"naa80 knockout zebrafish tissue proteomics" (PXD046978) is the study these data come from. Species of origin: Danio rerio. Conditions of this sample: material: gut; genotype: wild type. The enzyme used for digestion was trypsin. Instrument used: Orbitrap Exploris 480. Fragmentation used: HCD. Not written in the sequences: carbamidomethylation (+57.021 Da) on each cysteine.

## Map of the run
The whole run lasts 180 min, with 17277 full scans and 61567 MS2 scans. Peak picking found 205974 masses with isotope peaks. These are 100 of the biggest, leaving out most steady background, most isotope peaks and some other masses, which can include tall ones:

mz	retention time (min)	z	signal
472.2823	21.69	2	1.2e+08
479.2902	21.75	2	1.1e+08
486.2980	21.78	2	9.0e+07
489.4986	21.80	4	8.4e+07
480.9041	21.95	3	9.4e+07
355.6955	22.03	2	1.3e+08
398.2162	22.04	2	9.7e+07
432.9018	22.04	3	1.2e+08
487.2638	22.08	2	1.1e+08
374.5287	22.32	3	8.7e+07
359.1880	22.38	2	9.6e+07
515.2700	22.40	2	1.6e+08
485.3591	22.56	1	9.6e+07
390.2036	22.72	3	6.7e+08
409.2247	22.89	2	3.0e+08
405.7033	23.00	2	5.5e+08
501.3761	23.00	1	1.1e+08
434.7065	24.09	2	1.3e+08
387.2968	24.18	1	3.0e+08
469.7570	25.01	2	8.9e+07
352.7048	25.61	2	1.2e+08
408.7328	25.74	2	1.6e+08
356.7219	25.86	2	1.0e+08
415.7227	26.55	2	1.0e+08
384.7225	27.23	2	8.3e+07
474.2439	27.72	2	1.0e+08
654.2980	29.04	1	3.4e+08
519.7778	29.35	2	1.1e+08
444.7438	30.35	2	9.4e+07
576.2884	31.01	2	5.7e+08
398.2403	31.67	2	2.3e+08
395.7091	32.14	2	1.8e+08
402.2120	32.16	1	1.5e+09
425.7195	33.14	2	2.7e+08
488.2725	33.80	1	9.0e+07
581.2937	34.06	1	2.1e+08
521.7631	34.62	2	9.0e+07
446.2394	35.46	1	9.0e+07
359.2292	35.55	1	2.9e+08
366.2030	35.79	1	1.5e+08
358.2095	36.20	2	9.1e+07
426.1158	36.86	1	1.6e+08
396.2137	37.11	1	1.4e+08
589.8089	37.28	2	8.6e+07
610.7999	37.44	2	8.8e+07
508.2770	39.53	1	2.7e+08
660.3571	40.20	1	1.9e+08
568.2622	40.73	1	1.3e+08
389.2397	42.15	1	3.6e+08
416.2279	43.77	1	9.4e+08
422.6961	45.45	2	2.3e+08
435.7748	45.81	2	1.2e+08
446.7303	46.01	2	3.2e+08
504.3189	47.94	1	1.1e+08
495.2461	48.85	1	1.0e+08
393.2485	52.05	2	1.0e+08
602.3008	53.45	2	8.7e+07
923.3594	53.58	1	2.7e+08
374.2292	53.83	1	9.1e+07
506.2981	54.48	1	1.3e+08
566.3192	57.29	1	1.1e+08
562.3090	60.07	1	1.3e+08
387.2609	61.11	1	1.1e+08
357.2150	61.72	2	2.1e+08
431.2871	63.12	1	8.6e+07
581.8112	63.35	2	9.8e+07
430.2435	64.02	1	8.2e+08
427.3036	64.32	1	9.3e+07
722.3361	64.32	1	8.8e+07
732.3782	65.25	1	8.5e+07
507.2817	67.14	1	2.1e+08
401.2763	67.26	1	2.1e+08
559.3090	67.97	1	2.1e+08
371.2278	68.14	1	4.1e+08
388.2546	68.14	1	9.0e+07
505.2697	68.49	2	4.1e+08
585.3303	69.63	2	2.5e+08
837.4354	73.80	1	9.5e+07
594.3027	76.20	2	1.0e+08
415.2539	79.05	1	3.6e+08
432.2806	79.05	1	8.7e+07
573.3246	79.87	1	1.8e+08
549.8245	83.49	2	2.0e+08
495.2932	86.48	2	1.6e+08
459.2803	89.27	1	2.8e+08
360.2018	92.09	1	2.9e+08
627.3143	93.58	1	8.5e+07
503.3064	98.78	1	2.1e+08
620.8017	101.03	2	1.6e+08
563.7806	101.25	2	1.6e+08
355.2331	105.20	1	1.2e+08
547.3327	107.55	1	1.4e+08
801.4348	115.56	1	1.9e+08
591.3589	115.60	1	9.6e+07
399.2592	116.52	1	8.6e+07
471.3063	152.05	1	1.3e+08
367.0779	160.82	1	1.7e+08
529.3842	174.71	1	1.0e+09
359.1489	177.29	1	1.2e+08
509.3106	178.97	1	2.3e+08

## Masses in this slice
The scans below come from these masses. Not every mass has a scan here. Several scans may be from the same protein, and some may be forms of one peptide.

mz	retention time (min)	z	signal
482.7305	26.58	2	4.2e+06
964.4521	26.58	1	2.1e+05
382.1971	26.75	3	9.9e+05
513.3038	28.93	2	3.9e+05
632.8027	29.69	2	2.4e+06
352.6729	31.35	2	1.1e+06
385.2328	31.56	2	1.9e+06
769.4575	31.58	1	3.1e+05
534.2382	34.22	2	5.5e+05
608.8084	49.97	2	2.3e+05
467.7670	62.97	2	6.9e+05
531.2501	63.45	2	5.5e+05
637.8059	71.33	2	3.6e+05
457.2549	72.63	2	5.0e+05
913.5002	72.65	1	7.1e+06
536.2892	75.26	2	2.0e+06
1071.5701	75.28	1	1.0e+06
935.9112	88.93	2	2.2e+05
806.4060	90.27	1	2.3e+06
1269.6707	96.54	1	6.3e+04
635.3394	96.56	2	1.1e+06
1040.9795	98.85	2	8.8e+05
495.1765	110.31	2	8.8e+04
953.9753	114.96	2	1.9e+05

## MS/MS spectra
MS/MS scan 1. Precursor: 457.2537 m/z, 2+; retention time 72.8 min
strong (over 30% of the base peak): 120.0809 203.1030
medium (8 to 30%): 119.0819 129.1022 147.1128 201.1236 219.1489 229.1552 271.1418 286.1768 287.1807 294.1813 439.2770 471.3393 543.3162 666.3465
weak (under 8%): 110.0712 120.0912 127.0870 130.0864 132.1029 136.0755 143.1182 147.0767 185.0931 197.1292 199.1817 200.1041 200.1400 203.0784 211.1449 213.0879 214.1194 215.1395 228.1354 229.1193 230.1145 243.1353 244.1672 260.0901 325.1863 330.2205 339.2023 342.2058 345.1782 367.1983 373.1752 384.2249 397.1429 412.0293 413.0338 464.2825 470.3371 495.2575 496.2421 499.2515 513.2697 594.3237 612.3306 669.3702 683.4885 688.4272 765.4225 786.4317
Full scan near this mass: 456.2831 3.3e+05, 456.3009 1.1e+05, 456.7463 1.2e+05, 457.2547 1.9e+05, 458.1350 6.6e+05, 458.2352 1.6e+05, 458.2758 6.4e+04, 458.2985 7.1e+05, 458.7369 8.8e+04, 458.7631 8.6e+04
Explained peaks:
| m/z | ion |
|---|---|
| 203.1030 | y2 |
| 200.1041 | b2 |
| 271.1418 | b3 |
| 384.2249 | b4 |
| 513.2697 | b5 |
| 612.3306 | b6 |
| 185.0931 | y2-H2O |
| 367.1983 | b4-NH3 |
| 495.2575 | b5-H2O |
| 496.2421 | b5-NH3 |
| 594.3237 | b6-H2O |
| 342.2058 | internal IEV |
Proposed sequence: QAAIEVVPS (prob. 0.99)
From: Large ribosomal subunit protein uL11 (rpl12, Q7ZUG1)

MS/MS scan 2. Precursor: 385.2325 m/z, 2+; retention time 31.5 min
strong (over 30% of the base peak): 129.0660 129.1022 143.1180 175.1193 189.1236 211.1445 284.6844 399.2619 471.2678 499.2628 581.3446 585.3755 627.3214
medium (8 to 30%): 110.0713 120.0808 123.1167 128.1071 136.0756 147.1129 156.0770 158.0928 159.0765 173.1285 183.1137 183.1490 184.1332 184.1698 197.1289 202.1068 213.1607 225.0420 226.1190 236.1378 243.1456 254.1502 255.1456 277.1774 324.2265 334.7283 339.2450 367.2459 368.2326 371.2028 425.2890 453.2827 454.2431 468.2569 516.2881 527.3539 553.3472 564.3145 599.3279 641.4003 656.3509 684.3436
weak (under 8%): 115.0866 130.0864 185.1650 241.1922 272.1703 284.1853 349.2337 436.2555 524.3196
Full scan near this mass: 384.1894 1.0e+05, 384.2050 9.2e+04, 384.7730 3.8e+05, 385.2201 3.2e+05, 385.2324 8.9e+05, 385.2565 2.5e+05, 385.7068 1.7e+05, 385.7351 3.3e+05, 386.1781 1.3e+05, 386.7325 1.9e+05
Explained peaks:
| m/z | ion |
|---|---|
| 189.1236 | y2 |
| 399.2619 | y4 |
| 527.3539 | y5 |
| 641.4003 | y6 |
| 129.0660 | b2 |
| 371.2028 | b4 |
| 468.2569 | b5 |
| 581.3446 | b6 |
| 226.1190 | b5-NH3++ |
| 564.3145 | b6-NH3 |
| 553.3472 | a6 |
| 324.2265 | internal PLL |
| 453.2827 | internal NKPL |
Proposed sequence: GANKPLLG (prob. 0.98)
From: Uncharacterized protein isoform X1 (si:dkey-4e7.3, A0A8M2BES5)

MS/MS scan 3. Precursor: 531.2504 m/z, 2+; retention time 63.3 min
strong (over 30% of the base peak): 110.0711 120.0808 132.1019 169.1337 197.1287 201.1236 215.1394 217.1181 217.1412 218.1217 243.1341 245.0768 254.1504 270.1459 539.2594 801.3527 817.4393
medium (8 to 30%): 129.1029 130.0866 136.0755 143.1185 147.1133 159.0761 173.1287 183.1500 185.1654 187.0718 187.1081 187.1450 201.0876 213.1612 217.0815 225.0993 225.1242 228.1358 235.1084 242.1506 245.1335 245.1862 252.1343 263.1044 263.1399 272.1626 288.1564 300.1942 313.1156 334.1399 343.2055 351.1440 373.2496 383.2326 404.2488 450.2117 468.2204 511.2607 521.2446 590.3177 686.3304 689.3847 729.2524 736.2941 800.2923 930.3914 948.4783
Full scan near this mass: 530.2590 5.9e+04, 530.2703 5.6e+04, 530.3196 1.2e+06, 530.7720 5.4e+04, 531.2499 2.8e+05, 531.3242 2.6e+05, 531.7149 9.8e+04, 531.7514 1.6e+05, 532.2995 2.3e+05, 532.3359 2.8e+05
Explained peaks:
| m/z | ion |
|---|---|
| 132.1019 | y1 |
| 225.0993 | b2 |
| 468.2204 | b5 |
| 539.2594 | b6 |
| 686.3304 | b7 |
| 801.3527 | b8 |
| 930.3914 | b9 |
| 243.1341 | y2-H2O |
| 351.1440 | b4-H2O |
| 450.2117 | b5-H2O |
| 521.2446 | b6-H2O |
| 511.2607 | a6 |
| 334.1399 | internal AFD |
| 110.0711 | H immonium |
| 120.0808 | F immonium |
Proposed sequence: HSGSVAFDEI (prob. 0.99)
From: Large ribosomal subunit protein uL11 (rpl12, Q7ZUG1)

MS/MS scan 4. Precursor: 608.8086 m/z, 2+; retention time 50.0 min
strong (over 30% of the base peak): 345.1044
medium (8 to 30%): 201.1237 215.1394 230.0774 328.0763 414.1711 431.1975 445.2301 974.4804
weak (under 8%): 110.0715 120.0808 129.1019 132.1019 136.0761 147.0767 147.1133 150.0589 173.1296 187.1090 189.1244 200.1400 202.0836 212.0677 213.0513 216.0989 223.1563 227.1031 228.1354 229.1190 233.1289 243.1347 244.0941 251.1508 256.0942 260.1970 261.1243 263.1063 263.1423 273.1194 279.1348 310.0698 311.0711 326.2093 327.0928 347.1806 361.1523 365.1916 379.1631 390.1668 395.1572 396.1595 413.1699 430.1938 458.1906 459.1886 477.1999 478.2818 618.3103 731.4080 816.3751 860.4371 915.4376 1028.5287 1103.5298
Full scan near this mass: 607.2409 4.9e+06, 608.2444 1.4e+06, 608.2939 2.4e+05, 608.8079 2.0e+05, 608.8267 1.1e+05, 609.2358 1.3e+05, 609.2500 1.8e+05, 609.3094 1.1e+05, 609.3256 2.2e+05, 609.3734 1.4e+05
Explained peaks:
| m/z | ion |
|---|---|
| 147.1133 | y1 |
| 260.1970 | y2 |
| 618.3103 | y5 |
| 860.4371 | y7 |
| 974.4804 | y8 |
| 1103.5298 | y9 |
| 243.1347 | b2 |
| 129.1019 | y1-H2O |
| 215.1394 | a2 |
Proposed sequence: LENELQDDIK (prob. 0.90)
From: Phenazine biosynthesis-like protein domain containing 2 isoform X1 (pbld2, A0AC58H4R6)

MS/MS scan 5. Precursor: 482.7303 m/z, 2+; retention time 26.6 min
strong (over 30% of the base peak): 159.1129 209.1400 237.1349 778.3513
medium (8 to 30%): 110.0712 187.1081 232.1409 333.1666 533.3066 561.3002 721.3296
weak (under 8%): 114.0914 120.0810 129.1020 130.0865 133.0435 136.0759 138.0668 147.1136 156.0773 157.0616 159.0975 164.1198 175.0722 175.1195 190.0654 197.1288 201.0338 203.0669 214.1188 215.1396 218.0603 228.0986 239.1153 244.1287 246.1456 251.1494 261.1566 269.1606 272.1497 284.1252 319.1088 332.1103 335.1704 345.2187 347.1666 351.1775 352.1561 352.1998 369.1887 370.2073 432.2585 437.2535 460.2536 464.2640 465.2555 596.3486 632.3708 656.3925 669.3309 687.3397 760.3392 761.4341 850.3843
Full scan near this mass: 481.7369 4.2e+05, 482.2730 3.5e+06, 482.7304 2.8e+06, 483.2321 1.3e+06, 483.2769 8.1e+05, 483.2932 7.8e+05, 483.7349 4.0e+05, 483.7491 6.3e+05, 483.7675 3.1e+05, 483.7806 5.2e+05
Explained peaks:
| m/z | ion |
|---|---|
| 175.1195 | y1 |
| 232.1409 | y2 |
| 347.1666 | y3 |
| 460.2536 | y4 |
| 561.3002 | y5 |
| 721.3296 | y6 |
| 778.3513 | y7 |
| 187.1081 | b2 |
| 244.1287 | b3 |
| 272.1497 | y5-H2O++ |
| 760.3392 | y7-H2O |
| 159.1129 | a2 |
| 190.0654 | internal GC-CO |
| 197.1288 | internal TI-H2O |
| 215.1396 | internal TI |
| 218.0603 | internal GC |
| 319.1088 | internal GCT |
| 133.0435 | C(cam) immonium |
Proposed sequence: SVGCTIDGR (prob. 0.99)
From: Large ribosomal subunit protein uL11 (rpl12, Q7ZUG1)

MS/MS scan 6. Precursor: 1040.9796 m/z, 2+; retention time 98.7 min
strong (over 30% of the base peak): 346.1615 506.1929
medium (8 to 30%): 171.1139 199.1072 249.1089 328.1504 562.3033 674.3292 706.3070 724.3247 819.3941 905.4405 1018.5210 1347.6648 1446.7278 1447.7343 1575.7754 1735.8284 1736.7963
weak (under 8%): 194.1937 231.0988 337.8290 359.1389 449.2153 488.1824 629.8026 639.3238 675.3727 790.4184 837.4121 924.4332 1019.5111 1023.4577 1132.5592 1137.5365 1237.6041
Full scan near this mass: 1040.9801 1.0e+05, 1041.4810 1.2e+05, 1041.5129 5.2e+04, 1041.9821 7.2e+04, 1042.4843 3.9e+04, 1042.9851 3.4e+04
Explained peaks:
| m/z | ion |
|---|---|
| 249.1089 | y2 |
| 346.1615 | y3 |
| 506.1929 | y4 |
| 562.3033 | b5 |
| 675.3727 | b6 |
| 790.4184 | b7 |
| 905.4405 | b8 |
| 1018.5210 | b9 |
| 1132.5592 | b10 |
| 1347.6648 | b13 |
| 674.3292 | b13++ |
| 1446.7278 | b14 |
| 1575.7754 | b15 |
| 1735.8284 | b16 |
| 231.0988 | y2-H2O |
| 328.1504 | y3-H2O |
| 488.1824 | y4-H2O |
| 629.8026 | b12-H2O++ |
| 171.1139 | internal AV |
| 199.1072 | internal PT |
| 359.1389 | internal CPT |
| 449.2153 | internal PHDV |
| 1447.7343 | b14 isotope |
Proposed sequence: LPHDVIDDINSGAVECPTE (prob. 0.99)
From: Large ribosomal subunit protein uL11 (rpl12, Q7ZUG1)

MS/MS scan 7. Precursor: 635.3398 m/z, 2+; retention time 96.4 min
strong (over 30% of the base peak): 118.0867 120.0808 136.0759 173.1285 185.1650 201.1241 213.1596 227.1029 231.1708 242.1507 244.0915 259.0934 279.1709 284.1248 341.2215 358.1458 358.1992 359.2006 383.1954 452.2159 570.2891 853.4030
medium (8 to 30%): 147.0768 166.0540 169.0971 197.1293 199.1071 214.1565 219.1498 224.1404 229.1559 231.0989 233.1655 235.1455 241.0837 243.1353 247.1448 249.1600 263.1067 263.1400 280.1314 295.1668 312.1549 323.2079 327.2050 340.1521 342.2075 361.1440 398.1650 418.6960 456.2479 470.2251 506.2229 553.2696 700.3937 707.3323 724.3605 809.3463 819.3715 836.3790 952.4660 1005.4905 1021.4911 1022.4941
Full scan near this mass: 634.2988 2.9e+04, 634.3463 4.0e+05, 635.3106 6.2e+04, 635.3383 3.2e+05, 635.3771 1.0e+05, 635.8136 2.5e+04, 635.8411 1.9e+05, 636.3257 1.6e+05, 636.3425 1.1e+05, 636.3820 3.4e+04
Explained peaks:
| m/z | ion |
|---|---|
| 118.0867 | y1 |
| 231.1708 | y2 |
| 700.3937 | y7 |
| 213.1596 | b2 |
| 327.2050 | b3 |
| 456.2479 | b4 |
| 570.2891 | b5 |
| 724.3605 | b7 |
| 853.4030 | b8 |
| 952.4660 | b9 |
| 553.2696 | b5-NH3 |
| 707.3323 | b7-NH3 |
| 836.3790 | b8-NH3 |
| 1021.4911 | b10-H2O |
| 1022.4941 | b10-NH3 |
| 185.1650 | a2 |
| 284.1248 | internal PGE |
| 383.1954 | internal PGEV |
| 398.1650 | internal ENPG |
| 470.2251 | internal PGEVS |
Proposed sequence: IVNENPGEVSLV (prob. 0.99)
From: Uncharacterized protein isoform X1 (si:dkey-4e7.3, A0A8M2BES5)

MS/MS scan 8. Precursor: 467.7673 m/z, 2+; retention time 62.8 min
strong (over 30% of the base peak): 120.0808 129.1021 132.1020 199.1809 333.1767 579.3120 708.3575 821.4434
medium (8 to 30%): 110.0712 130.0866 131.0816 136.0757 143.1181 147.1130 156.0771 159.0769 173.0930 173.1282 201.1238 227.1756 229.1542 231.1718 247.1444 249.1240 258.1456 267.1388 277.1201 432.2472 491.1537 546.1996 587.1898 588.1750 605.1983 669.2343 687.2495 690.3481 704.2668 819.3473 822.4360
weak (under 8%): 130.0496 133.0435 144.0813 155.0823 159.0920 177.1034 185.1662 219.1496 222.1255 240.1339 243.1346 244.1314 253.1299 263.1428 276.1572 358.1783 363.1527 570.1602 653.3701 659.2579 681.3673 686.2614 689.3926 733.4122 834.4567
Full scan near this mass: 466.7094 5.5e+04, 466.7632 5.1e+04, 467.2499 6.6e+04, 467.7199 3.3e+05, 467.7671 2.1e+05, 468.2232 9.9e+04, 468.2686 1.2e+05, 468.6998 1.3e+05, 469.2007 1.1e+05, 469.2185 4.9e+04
Explained peaks:
| m/z | ion |
|---|---|
| 147.1130 | y1 |
| 276.1572 | y2 |
| 333.1767 | y3 |
| 432.2472 | y4 |
| 579.3120 | y5 |
| 708.3575 | y6 |
| 821.4434 | y7 |
| 227.1756 | b2 |
| 129.1021 | y1-H2O |
| 130.0866 | y1-NH3 |
| 258.1456 | y2-H2O |
| 690.3481 | y6-H2O |
| 199.1809 | a2 |
| 219.1496 | internal FV-CO |
| 243.1346 | internal IE |
| 247.1444 | internal FV |
| 249.1240 | internal EF-CO |
| 277.1201 | internal EF |
| 120.0808 | F immonium |
Proposed sequence: LIEFVGEK (prob. 0.99)
From: Cytochrome P450 2J5 isoform X1 (cyp2j20, A0A8M1PZ56)

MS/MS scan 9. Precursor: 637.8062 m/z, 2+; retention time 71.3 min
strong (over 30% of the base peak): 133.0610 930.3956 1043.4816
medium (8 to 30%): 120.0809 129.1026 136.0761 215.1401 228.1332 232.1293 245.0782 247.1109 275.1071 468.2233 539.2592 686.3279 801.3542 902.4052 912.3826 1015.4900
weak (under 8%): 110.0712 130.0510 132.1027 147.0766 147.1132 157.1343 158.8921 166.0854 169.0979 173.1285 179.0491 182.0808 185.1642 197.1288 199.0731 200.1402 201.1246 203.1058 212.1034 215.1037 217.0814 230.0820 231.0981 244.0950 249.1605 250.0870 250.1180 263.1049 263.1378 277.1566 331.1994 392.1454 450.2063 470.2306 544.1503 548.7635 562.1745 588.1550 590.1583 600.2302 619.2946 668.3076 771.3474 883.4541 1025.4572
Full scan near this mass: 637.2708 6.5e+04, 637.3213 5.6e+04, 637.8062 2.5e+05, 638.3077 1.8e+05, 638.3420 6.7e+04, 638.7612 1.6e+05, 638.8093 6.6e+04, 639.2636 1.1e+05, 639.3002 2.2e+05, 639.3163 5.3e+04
Against scan 3, the neutral mass is about 213.11 Da heavier. Shared peaks include that scan's b5, b6, b7, b8 and b9.
Explained peaks:
| m/z | ion |
|---|---|
| 133.0610 | y1 |
| 232.1293 | y2 |
| 468.2233 | b5 |
| 539.2592 | b6 |
| 686.3279 | b7 |
| 801.3542 | b8 |
| 930.3956 | b9 |
| 1043.4816 | b10 |
| 215.1037 | y2-NH3 |
| 450.2063 | b5-H2O |
| 912.3826 | b9-H2O |
| 902.4052 | a9 |
| 1015.4900 | a10 |
| 217.0814 | internal DE-CO |
| 245.0782 | internal DE |
| 263.1049 | internal FD |
| 392.1454 | internal FDE |
| 110.0712 | H immonium |
| 120.0809 | F immonium |
Proposed sequence: HSGSVAFDEIVN (prob. 0.99)
From: Large ribosomal subunit protein uL11 (rpl12, Q7ZUG1)

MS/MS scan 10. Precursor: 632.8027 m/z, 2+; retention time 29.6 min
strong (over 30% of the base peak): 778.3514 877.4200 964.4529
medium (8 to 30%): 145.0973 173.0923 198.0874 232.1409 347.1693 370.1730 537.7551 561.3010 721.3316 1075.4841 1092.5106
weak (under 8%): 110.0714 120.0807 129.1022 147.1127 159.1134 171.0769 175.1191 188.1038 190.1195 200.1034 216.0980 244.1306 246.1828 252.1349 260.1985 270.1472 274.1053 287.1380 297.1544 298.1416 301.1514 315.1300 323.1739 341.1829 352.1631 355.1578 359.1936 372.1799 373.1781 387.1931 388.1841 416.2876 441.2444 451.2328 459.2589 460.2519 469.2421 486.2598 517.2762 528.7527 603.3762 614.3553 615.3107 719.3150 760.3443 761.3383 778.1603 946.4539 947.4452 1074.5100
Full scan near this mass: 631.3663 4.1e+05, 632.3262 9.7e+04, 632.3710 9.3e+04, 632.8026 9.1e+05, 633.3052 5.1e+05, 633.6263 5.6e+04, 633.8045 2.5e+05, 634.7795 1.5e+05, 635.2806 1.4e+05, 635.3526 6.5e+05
Against scan 5, the neutral mass is about 300.14 Da heavier. The peaks in common include scan 5's y1, y2, y3, y4, y5, y6 and y7.
Explained peaks:
| m/z | ion |
|---|---|
| 175.1191 | y1 |
| 232.1409 | y2 |
| 347.1693 | y3 |
| 460.2519 | y4 |
| 561.3010 | y5 |
| 721.3316 | y6 |
| 778.3514 | y7 |
| 877.4200 | y8 |
| 964.4529 | y9 |
| 1092.5106 | y10 |
| 173.0923 | b2 |
| 301.1514 | b3 |
| 388.1841 | b4 |
| 352.1631 | y6-H2O++ |
| 760.3443 | y7-H2O |
| 1074.5100 | y10-H2O |
| 1075.4841 | y10-NH3 |
| 537.7551 | y10-H2O++ |
| 370.1730 | b4-H2O |
| 469.2421 | b5-H2O |
| 145.0973 | a2 |
| 188.1038 | internal QS-CO |
| 198.0874 | internal QS-H2O |
| 200.1034 | internal AQ |
| 216.0980 | internal QS |
| 244.1306 | internal SVG |
| 287.1380 | internal AQS |
Proposed sequence: TAQSVGCTIDGR (prob. 0.99)
From: Large ribosomal subunit protein uL11 (rpl12, Q7ZUG1)

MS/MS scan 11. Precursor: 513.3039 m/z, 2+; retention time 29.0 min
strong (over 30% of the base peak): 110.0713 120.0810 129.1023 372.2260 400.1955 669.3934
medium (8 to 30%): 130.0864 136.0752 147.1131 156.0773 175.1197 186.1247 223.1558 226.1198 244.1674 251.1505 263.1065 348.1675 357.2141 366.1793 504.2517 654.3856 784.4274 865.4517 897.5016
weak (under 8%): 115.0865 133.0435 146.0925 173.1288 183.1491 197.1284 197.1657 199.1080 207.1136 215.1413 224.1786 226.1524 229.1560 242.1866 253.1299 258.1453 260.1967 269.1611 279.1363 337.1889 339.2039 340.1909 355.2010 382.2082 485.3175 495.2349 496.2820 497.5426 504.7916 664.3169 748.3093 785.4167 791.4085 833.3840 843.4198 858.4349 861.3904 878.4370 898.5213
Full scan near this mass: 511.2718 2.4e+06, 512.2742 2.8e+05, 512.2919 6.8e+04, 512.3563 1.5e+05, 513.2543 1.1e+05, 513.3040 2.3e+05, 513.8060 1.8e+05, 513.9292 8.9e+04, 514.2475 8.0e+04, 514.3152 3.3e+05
Explained peaks:
| m/z | ion |
|---|---|
| 147.1131 | y1 |
| 372.2260 | y3 |
| 485.3175 | y4 |
| 669.3934 | y6 |
| 784.4274 | y7 |
| 897.5016 | y8 |
| 242.1866 | b2 |
| 357.2141 | b3 |
| 654.3856 | b6 |
| 129.1023 | y1-H2O |
| 130.0864 | y1-NH3 |
| 258.1453 | y2-NH3 |
| 355.2010 | y3-NH3 |
| 224.1786 | b2-H2O |
| 339.2039 | b3-H2O |
| 340.1909 | b3-NH3 |
| 504.7916 | prec-NH3++ |
Proposed sequence: KLDPSLPQK (prob. 0.99)
From: Uncharacterized protein isoform X1 (si:dkey-4e7.3, A0A8M2BES5)

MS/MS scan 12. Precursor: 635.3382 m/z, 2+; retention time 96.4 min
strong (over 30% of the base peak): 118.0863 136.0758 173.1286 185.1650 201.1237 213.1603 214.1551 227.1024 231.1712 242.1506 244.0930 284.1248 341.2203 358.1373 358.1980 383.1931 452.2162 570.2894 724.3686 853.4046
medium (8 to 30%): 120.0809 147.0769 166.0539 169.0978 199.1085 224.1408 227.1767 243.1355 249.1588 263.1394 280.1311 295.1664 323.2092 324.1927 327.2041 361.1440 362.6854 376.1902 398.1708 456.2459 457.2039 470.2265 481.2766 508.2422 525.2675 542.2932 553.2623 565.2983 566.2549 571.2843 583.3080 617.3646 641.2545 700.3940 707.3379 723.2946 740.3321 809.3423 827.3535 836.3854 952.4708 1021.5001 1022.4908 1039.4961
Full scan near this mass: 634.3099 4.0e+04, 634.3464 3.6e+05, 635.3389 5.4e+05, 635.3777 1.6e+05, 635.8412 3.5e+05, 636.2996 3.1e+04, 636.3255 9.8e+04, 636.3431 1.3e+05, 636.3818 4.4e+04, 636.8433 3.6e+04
Same precursor as scan 7 and at about the same time. Recurring here: that scan's b4, b5, b7, b8, b9, y1, y2 and y7.
Explained peaks:
| m/z | ion |
|---|---|
| 118.0863 | y1 |
| 231.1712 | y2 |
| 700.3940 | y7 |
| 213.1603 | b2 |
| 327.2041 | b3 |
| 456.2459 | b4 |
| 570.2894 | b5 |
| 724.3686 | b7 |
| 853.4046 | b8 |
| 952.4708 | b9 |
| 1039.4961 | b10 |
| 553.2623 | b5-NH3 |
| 707.3379 | b7-NH3 |
| 836.3854 | b8-NH3 |
| 1021.5001 | b10-H2O |
| 1022.4908 | b10-NH3 |
| 185.1650 | a2 |
| 542.2932 | a5 |
| 284.1248 | internal PGE |
| 358.1373 | internal NEN |
| 383.1931 | internal PGEV |
| 398.1708 | internal ENPG |
| 457.2039 | internal VNEN |
| 470.2265 | internal PGEVS |
| 583.3080 | internal PGEVSL |
Proposed sequence: IVNENPGEVSLV (prob. 0.99)
From: Uncharacterized protein isoform X1 (si:dkey-4e7.3, A0A8M2BES5)

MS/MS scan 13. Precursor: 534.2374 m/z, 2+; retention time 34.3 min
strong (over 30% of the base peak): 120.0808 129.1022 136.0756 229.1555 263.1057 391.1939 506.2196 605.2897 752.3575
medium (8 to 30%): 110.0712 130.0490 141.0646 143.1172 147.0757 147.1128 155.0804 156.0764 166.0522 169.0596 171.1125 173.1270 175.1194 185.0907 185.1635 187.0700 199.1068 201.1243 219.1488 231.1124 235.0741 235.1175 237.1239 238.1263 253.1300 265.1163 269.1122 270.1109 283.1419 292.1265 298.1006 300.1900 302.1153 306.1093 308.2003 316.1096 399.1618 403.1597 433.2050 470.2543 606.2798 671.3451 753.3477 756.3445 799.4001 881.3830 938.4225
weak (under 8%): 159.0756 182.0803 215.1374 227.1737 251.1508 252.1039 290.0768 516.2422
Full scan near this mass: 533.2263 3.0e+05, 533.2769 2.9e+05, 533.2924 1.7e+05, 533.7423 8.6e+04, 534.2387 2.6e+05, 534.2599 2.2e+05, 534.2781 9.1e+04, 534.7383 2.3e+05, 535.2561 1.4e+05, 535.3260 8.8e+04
Explained peaks:
| m/z | ion |
|---|---|
| 175.1194 | y1 |
| 391.1939 | y3 |
| 506.2196 | y4 |
| 605.2897 | y5 |
| 752.3575 | y6 |
| 938.4225 | y8 |
| 187.0700 | b2 |
| 316.1096 | b3 |
| 169.0596 | b2-H2O |
| 298.1006 | b3-H2O |
| 159.0756 | a2 |
| 433.2050 | internal GEFV |
| 120.0808 | F immonium |
Proposed sequence: EGEFVDTDR (prob. 0.99)
From: Mannose-binding protein C isoform X1 (mbl2, A0AC58G8W1)

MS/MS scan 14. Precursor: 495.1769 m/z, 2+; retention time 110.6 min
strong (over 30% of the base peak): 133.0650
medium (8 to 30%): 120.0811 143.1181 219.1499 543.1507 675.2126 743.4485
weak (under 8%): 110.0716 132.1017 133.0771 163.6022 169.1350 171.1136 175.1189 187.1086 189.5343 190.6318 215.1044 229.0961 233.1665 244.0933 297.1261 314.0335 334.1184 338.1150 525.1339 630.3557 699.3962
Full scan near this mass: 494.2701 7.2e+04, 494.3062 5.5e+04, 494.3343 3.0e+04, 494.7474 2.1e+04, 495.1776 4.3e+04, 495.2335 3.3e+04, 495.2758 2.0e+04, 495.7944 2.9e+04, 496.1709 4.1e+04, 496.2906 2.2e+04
Explained peaks: no assignments
Proposed sequence: unknown

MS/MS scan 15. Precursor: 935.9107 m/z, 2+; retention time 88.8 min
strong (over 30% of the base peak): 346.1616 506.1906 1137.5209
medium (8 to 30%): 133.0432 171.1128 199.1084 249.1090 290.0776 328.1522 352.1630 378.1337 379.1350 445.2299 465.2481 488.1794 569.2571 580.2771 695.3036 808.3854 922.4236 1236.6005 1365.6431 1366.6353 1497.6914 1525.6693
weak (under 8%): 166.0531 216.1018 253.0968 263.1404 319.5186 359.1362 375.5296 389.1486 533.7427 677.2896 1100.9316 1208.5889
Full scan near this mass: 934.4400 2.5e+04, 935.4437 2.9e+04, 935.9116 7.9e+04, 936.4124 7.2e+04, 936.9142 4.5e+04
Relative to scan 6, the neutral mass is about 210.14 Da lighter. The peaks in common include that scan's y2, y3 and y4. Shifted by that mass: scan 6's b5 to 352.1630 (b3 here), b7 to 580.2771 (b5 here), b8 to 695.3036 (b6 here), b9 to 808.3854 (b7 here), b10 to 922.4236 (b8 here).
Explained peaks:
| m/z | ion |
|---|---|
| 249.1090 | y2 |
| 346.1616 | y3 |
| 506.1906 | y4 |
| 253.0968 | b2 |
| 352.1630 | b3 |
| 465.2481 | b4 |
| 580.2771 | b5 |
| 695.3036 | b6 |
| 808.3854 | b7 |
| 922.4236 | b8 |
| 533.7427 | b10++ |
| 1137.5209 | b11 |
| 569.2571 | b11++ |
| 1236.6005 | b12 |
| 1365.6431 | b13 |
| 1525.6693 | b14 |
| 328.1522 | y3-H2O |
| 488.1794 | y4-H2O |
| 677.2896 | b6-H2O |
| 1208.5889 | a12 |
| 171.1128 | internal AV |
| 199.1084 | internal PT |
| 389.1486 | internal VEC |
| 133.0432 | C(cam) immonium |
| 1366.6353 | b13 isotope |
Proposed sequence: HDVIDDINSGAVECPTE (prob. 0.99)
From: Large ribosomal subunit protein uL11 (rpl12, Q7ZUG1)

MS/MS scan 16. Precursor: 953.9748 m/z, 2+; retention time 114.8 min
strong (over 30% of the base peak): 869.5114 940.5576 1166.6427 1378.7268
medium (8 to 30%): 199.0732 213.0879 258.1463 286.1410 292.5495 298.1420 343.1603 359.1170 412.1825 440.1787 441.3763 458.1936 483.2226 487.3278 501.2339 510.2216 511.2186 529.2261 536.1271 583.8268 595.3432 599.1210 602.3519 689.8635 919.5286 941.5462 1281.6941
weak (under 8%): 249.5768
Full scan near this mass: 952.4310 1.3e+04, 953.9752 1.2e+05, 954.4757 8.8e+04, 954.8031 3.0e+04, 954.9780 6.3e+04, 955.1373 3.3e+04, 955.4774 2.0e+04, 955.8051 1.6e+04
Explained peaks:
| m/z | ion |
|---|---|
| 487.3278 | y4 |
| 602.3519 | y5 |
| 869.5114 | y8 |
| 940.5576 | y9 |
| 1166.6427 | y11 |
| 583.8268 | y11++ |
| 1281.6941 | y12 |
| 1378.7268 | y13 |
| 689.8635 | y13++ |
| 286.1410 | b3 |
| 343.1603 | b4 |
| 458.1936 | b5 |
| 529.2261 | b6 |
| 440.1787 | b5-H2O |
| 511.2186 | b6-H2O |
| 258.1463 | a3 |
| 501.2339 | a6 |
| 213.0879 | internal PD |
| 298.1420 | internal PEA |
| 510.2216 | internal PDPEA |
| 595.3432 | internal PGLDLV |
Proposed sequence: DGLGDAPDPEAPGLDLVQK (prob. 0.99)
From: Uncharacterized protein isoform X1 (si:dkey-4e7.3, A0A8M2BES5)

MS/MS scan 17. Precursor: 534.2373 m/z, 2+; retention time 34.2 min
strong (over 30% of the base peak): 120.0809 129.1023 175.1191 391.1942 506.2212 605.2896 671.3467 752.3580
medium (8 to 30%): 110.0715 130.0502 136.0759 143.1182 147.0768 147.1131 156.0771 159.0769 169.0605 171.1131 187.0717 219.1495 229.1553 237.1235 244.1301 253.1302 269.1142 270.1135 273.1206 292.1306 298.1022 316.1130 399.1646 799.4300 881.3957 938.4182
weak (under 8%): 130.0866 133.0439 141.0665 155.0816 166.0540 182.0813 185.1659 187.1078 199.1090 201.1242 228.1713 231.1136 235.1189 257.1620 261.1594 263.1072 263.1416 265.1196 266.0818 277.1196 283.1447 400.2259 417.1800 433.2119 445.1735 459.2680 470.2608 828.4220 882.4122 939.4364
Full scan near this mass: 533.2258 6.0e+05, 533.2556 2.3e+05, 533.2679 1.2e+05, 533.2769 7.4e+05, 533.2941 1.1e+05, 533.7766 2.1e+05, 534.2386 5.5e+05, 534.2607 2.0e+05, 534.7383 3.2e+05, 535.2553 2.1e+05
The same precursor as scan 13 and at about the same time. The peaks in common include that scan's b2, b3, y1, y3, y4, y5, y6 and y8.
Explained peaks:
| m/z | ion |
|---|---|
| 175.1191 | y1 |
| 391.1942 | y3 |
| 506.2212 | y4 |
| 605.2896 | y5 |
| 752.3580 | y6 |
| 881.3957 | y7 |
| 938.4182 | y8 |
| 187.0717 | b2 |
| 316.1130 | b3 |
| 273.1206 | y2-NH3 |
| 169.0605 | b2-H2O |
| 298.1022 | b3-H2O |
| 445.1735 | b4-H2O |
| 159.0769 | a2 |
| 277.1196 | internal EF |
| 433.2119 | internal GEFV |
| 120.0809 | F immonium |
Proposed sequence: EGEFVDTDR (prob. 0.99)
From: Mannose-binding protein C isoform X1 (mbl2, A0AC58G8W1)

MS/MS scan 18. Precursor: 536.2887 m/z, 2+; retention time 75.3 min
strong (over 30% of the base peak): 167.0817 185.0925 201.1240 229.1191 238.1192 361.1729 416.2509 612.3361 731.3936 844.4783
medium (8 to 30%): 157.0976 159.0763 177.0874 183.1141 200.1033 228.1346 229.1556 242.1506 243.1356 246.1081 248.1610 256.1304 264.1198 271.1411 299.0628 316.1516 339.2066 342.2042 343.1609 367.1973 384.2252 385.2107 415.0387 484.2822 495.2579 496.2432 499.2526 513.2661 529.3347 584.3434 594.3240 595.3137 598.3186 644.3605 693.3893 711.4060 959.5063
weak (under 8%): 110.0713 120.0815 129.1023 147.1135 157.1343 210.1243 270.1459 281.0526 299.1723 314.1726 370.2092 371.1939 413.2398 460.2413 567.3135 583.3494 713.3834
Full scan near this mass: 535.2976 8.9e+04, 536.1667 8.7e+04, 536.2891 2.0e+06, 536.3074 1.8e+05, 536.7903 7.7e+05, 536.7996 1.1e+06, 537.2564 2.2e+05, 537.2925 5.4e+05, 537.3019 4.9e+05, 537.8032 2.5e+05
Relative to scan 1, the neutral mass is about 158.07 Da heavier. Shared peaks include that scan's b2, b3, b4, b5 and b6. Moved by the same mass: scan 1's y2 to 361.1729 (y4 here).
Explained peaks:
| m/z | ion |
|---|---|
| 177.0874 | y2 |
| 264.1198 | y3 |
| 361.1729 | y4 |
| 460.2413 | y5 |
| 200.1033 | b2 |
| 271.1411 | b3 |
| 384.2252 | b4 |
| 513.2661 | b5 |
| 612.3361 | b6 |
| 711.4060 | b7 |
| 159.0763 | y2-H2O |
| 246.1081 | y3-H2O |
| 343.1609 | y4-H2O |
| 367.1973 | b4-NH3 |
| 495.2579 | b5-H2O |
| 496.2432 | b5-NH3 |
| 594.3240 | b6-H2O |
| 595.3137 | b6-NH3 |
| 693.3893 | b7-H2O |
| 584.3434 | a6 |
| 238.1192 | internal PSA-H2O |
| 256.1304 | internal PSA |
| 314.1726 | internal AIE |
| 342.2042 | internal IEV |
| 385.2107 | internal AAIE |
| 413.2398 | internal AIEV |
Proposed sequence: QAAIEVVPSAS (prob. 0.99)
From: Large ribosomal subunit protein uL11 (rpl12, Q7ZUG1)

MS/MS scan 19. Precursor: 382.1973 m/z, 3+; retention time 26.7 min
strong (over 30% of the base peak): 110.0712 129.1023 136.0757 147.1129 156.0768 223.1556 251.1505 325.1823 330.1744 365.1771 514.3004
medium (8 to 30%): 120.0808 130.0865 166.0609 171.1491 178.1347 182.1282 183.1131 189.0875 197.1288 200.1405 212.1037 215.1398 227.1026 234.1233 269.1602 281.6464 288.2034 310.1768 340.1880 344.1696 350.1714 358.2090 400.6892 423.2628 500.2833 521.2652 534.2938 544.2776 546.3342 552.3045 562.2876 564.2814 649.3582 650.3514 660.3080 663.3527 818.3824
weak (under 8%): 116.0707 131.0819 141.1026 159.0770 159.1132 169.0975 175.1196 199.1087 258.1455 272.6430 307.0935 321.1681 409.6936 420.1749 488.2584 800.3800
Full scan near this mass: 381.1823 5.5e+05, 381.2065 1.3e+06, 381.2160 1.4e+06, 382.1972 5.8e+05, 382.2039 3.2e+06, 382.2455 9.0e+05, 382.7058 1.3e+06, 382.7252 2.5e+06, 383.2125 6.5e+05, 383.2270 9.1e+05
Explained peaks:
| m/z | ion |
|---|---|
| 147.1129 | y1 |
| 488.2584 | y4 |
| 660.3080 | y6 |
| 818.3824 | y8 |
| 409.6936 | y8++ |
| 129.1023 | y1-H2O |
| 130.0865 | y1-NH3 |
| 800.3800 | y8-H2O |
| 400.6892 | y8-H2O++ |
| 310.1768 | b3-NH3 |
| 200.1405 | a2 |
| 110.0712 | H immonium |
| 120.0808 | F immonium |
Proposed sequence: QVVGTGDFHGK (prob. 0.50)
From: Uncharacterized protein isoform X1 (si:dkey-4e7.3, A0A8M2BES5), if the peptide is right

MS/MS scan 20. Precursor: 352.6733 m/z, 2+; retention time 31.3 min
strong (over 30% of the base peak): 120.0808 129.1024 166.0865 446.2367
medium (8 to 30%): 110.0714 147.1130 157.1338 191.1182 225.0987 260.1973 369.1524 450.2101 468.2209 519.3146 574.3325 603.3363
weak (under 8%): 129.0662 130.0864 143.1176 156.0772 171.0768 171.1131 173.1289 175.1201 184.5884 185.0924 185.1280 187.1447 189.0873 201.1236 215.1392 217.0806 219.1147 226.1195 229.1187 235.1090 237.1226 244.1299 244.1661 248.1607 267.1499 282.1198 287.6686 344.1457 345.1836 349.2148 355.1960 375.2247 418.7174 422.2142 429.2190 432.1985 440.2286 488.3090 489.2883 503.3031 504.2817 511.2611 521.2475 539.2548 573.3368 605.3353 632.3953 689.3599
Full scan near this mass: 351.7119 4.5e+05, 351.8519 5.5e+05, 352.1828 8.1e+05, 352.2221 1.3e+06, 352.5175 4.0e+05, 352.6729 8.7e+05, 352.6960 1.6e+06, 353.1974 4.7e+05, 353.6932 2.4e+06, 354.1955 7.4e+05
Compared with scan 3, this peptide measures about 357.15 Da lighter. Recurring here: that scan's b2, b5 and b6.
Explained peaks:
| m/z | ion |
|---|---|
| 166.0865 | y1 |
| 237.1226 | y2 |
| 225.0987 | b2 |
| 282.1198 | b3 |
| 369.1524 | b4 |
| 468.2209 | b5 |
| 539.2548 | b6 |
| 219.1147 | y2-H2O |
| 450.2101 | b5-H2O |
| 521.2475 | b6-H2O |
| 440.2286 | a5 |
| 511.2611 | a6 |
| 226.1195 | internal GSV-H2O |
| 244.1299 | internal GSV |
| 110.0714 | H immonium |
| 120.0808 | F immonium |
Proposed sequence: HSGSVAF (prob. 0.95)
From: Large ribosomal subunit protein uL11 (rpl12, Q7ZUG1)

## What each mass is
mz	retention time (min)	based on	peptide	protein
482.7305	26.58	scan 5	SVGCTIDGR	rpl12
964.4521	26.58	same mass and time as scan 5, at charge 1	SVGCTIDGR	rpl12
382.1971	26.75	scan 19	QVVGTGDFHGK (uncertain)	si:dkey-4e7.3, if the peptide is right
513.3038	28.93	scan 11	KLDPSLPQK	si:dkey-4e7.3
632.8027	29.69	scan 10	TAQSVGCTIDGR	rpl12
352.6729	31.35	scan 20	HSGSVAF	rpl12
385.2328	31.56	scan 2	GANKPLLG	si:dkey-4e7.3
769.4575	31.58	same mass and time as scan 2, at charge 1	GANKPLLG	si:dkey-4e7.3
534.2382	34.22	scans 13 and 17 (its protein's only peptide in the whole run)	EGEFVDTDR	mbl2 (rests on one peptide)
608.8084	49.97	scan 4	LENELQDDIK	pbld2
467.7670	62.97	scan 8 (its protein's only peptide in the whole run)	LIEFVGEK	cyp2j20 (rests on one peptide)
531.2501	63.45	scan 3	HSGSVAFDEI	rpl12
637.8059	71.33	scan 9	HSGSVAFDEIVN	rpl12
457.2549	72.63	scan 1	QAAIEVVPS	rpl12
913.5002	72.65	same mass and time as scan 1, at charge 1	QAAIEVVPS	rpl12
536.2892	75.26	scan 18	QAAIEVVPSAS	rpl12
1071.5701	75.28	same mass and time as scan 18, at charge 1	QAAIEVVPSAS	rpl12
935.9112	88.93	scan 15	HDVIDDINSGAVECPTE	rpl12
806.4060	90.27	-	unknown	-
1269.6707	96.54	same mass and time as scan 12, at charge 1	IVNENPGEVSLV	si:dkey-4e7.3
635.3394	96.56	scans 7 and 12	IVNENPGEVSLV	si:dkey-4e7.3
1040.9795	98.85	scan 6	LPHDVIDDINSGAVECPTE	rpl12
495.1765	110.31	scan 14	unknown	-
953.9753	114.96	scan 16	DGLGDAPDPEAPGLDLVQK	si:dkey-4e7.3

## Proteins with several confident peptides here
- Scans 1, 3, 5, 6, 9, 10, 15, 18 and 20: 9 peptides of Large ribosomal subunit protein uL11 (rpl12, Q7ZUG1). These scans cover residues 68-78, 100-111 and 135-165 of its 165 residues.
- Scans 2, 7, 11, 12 and 16: 4 peptides of Uncharacterized protein isoform X1 (si:dkey-4e7.3, A0A8M2BES5). These scans cover residues 136-143, 155-173, 183-194 and 207-215 of its 388 residues. Scan 19 may belong here too.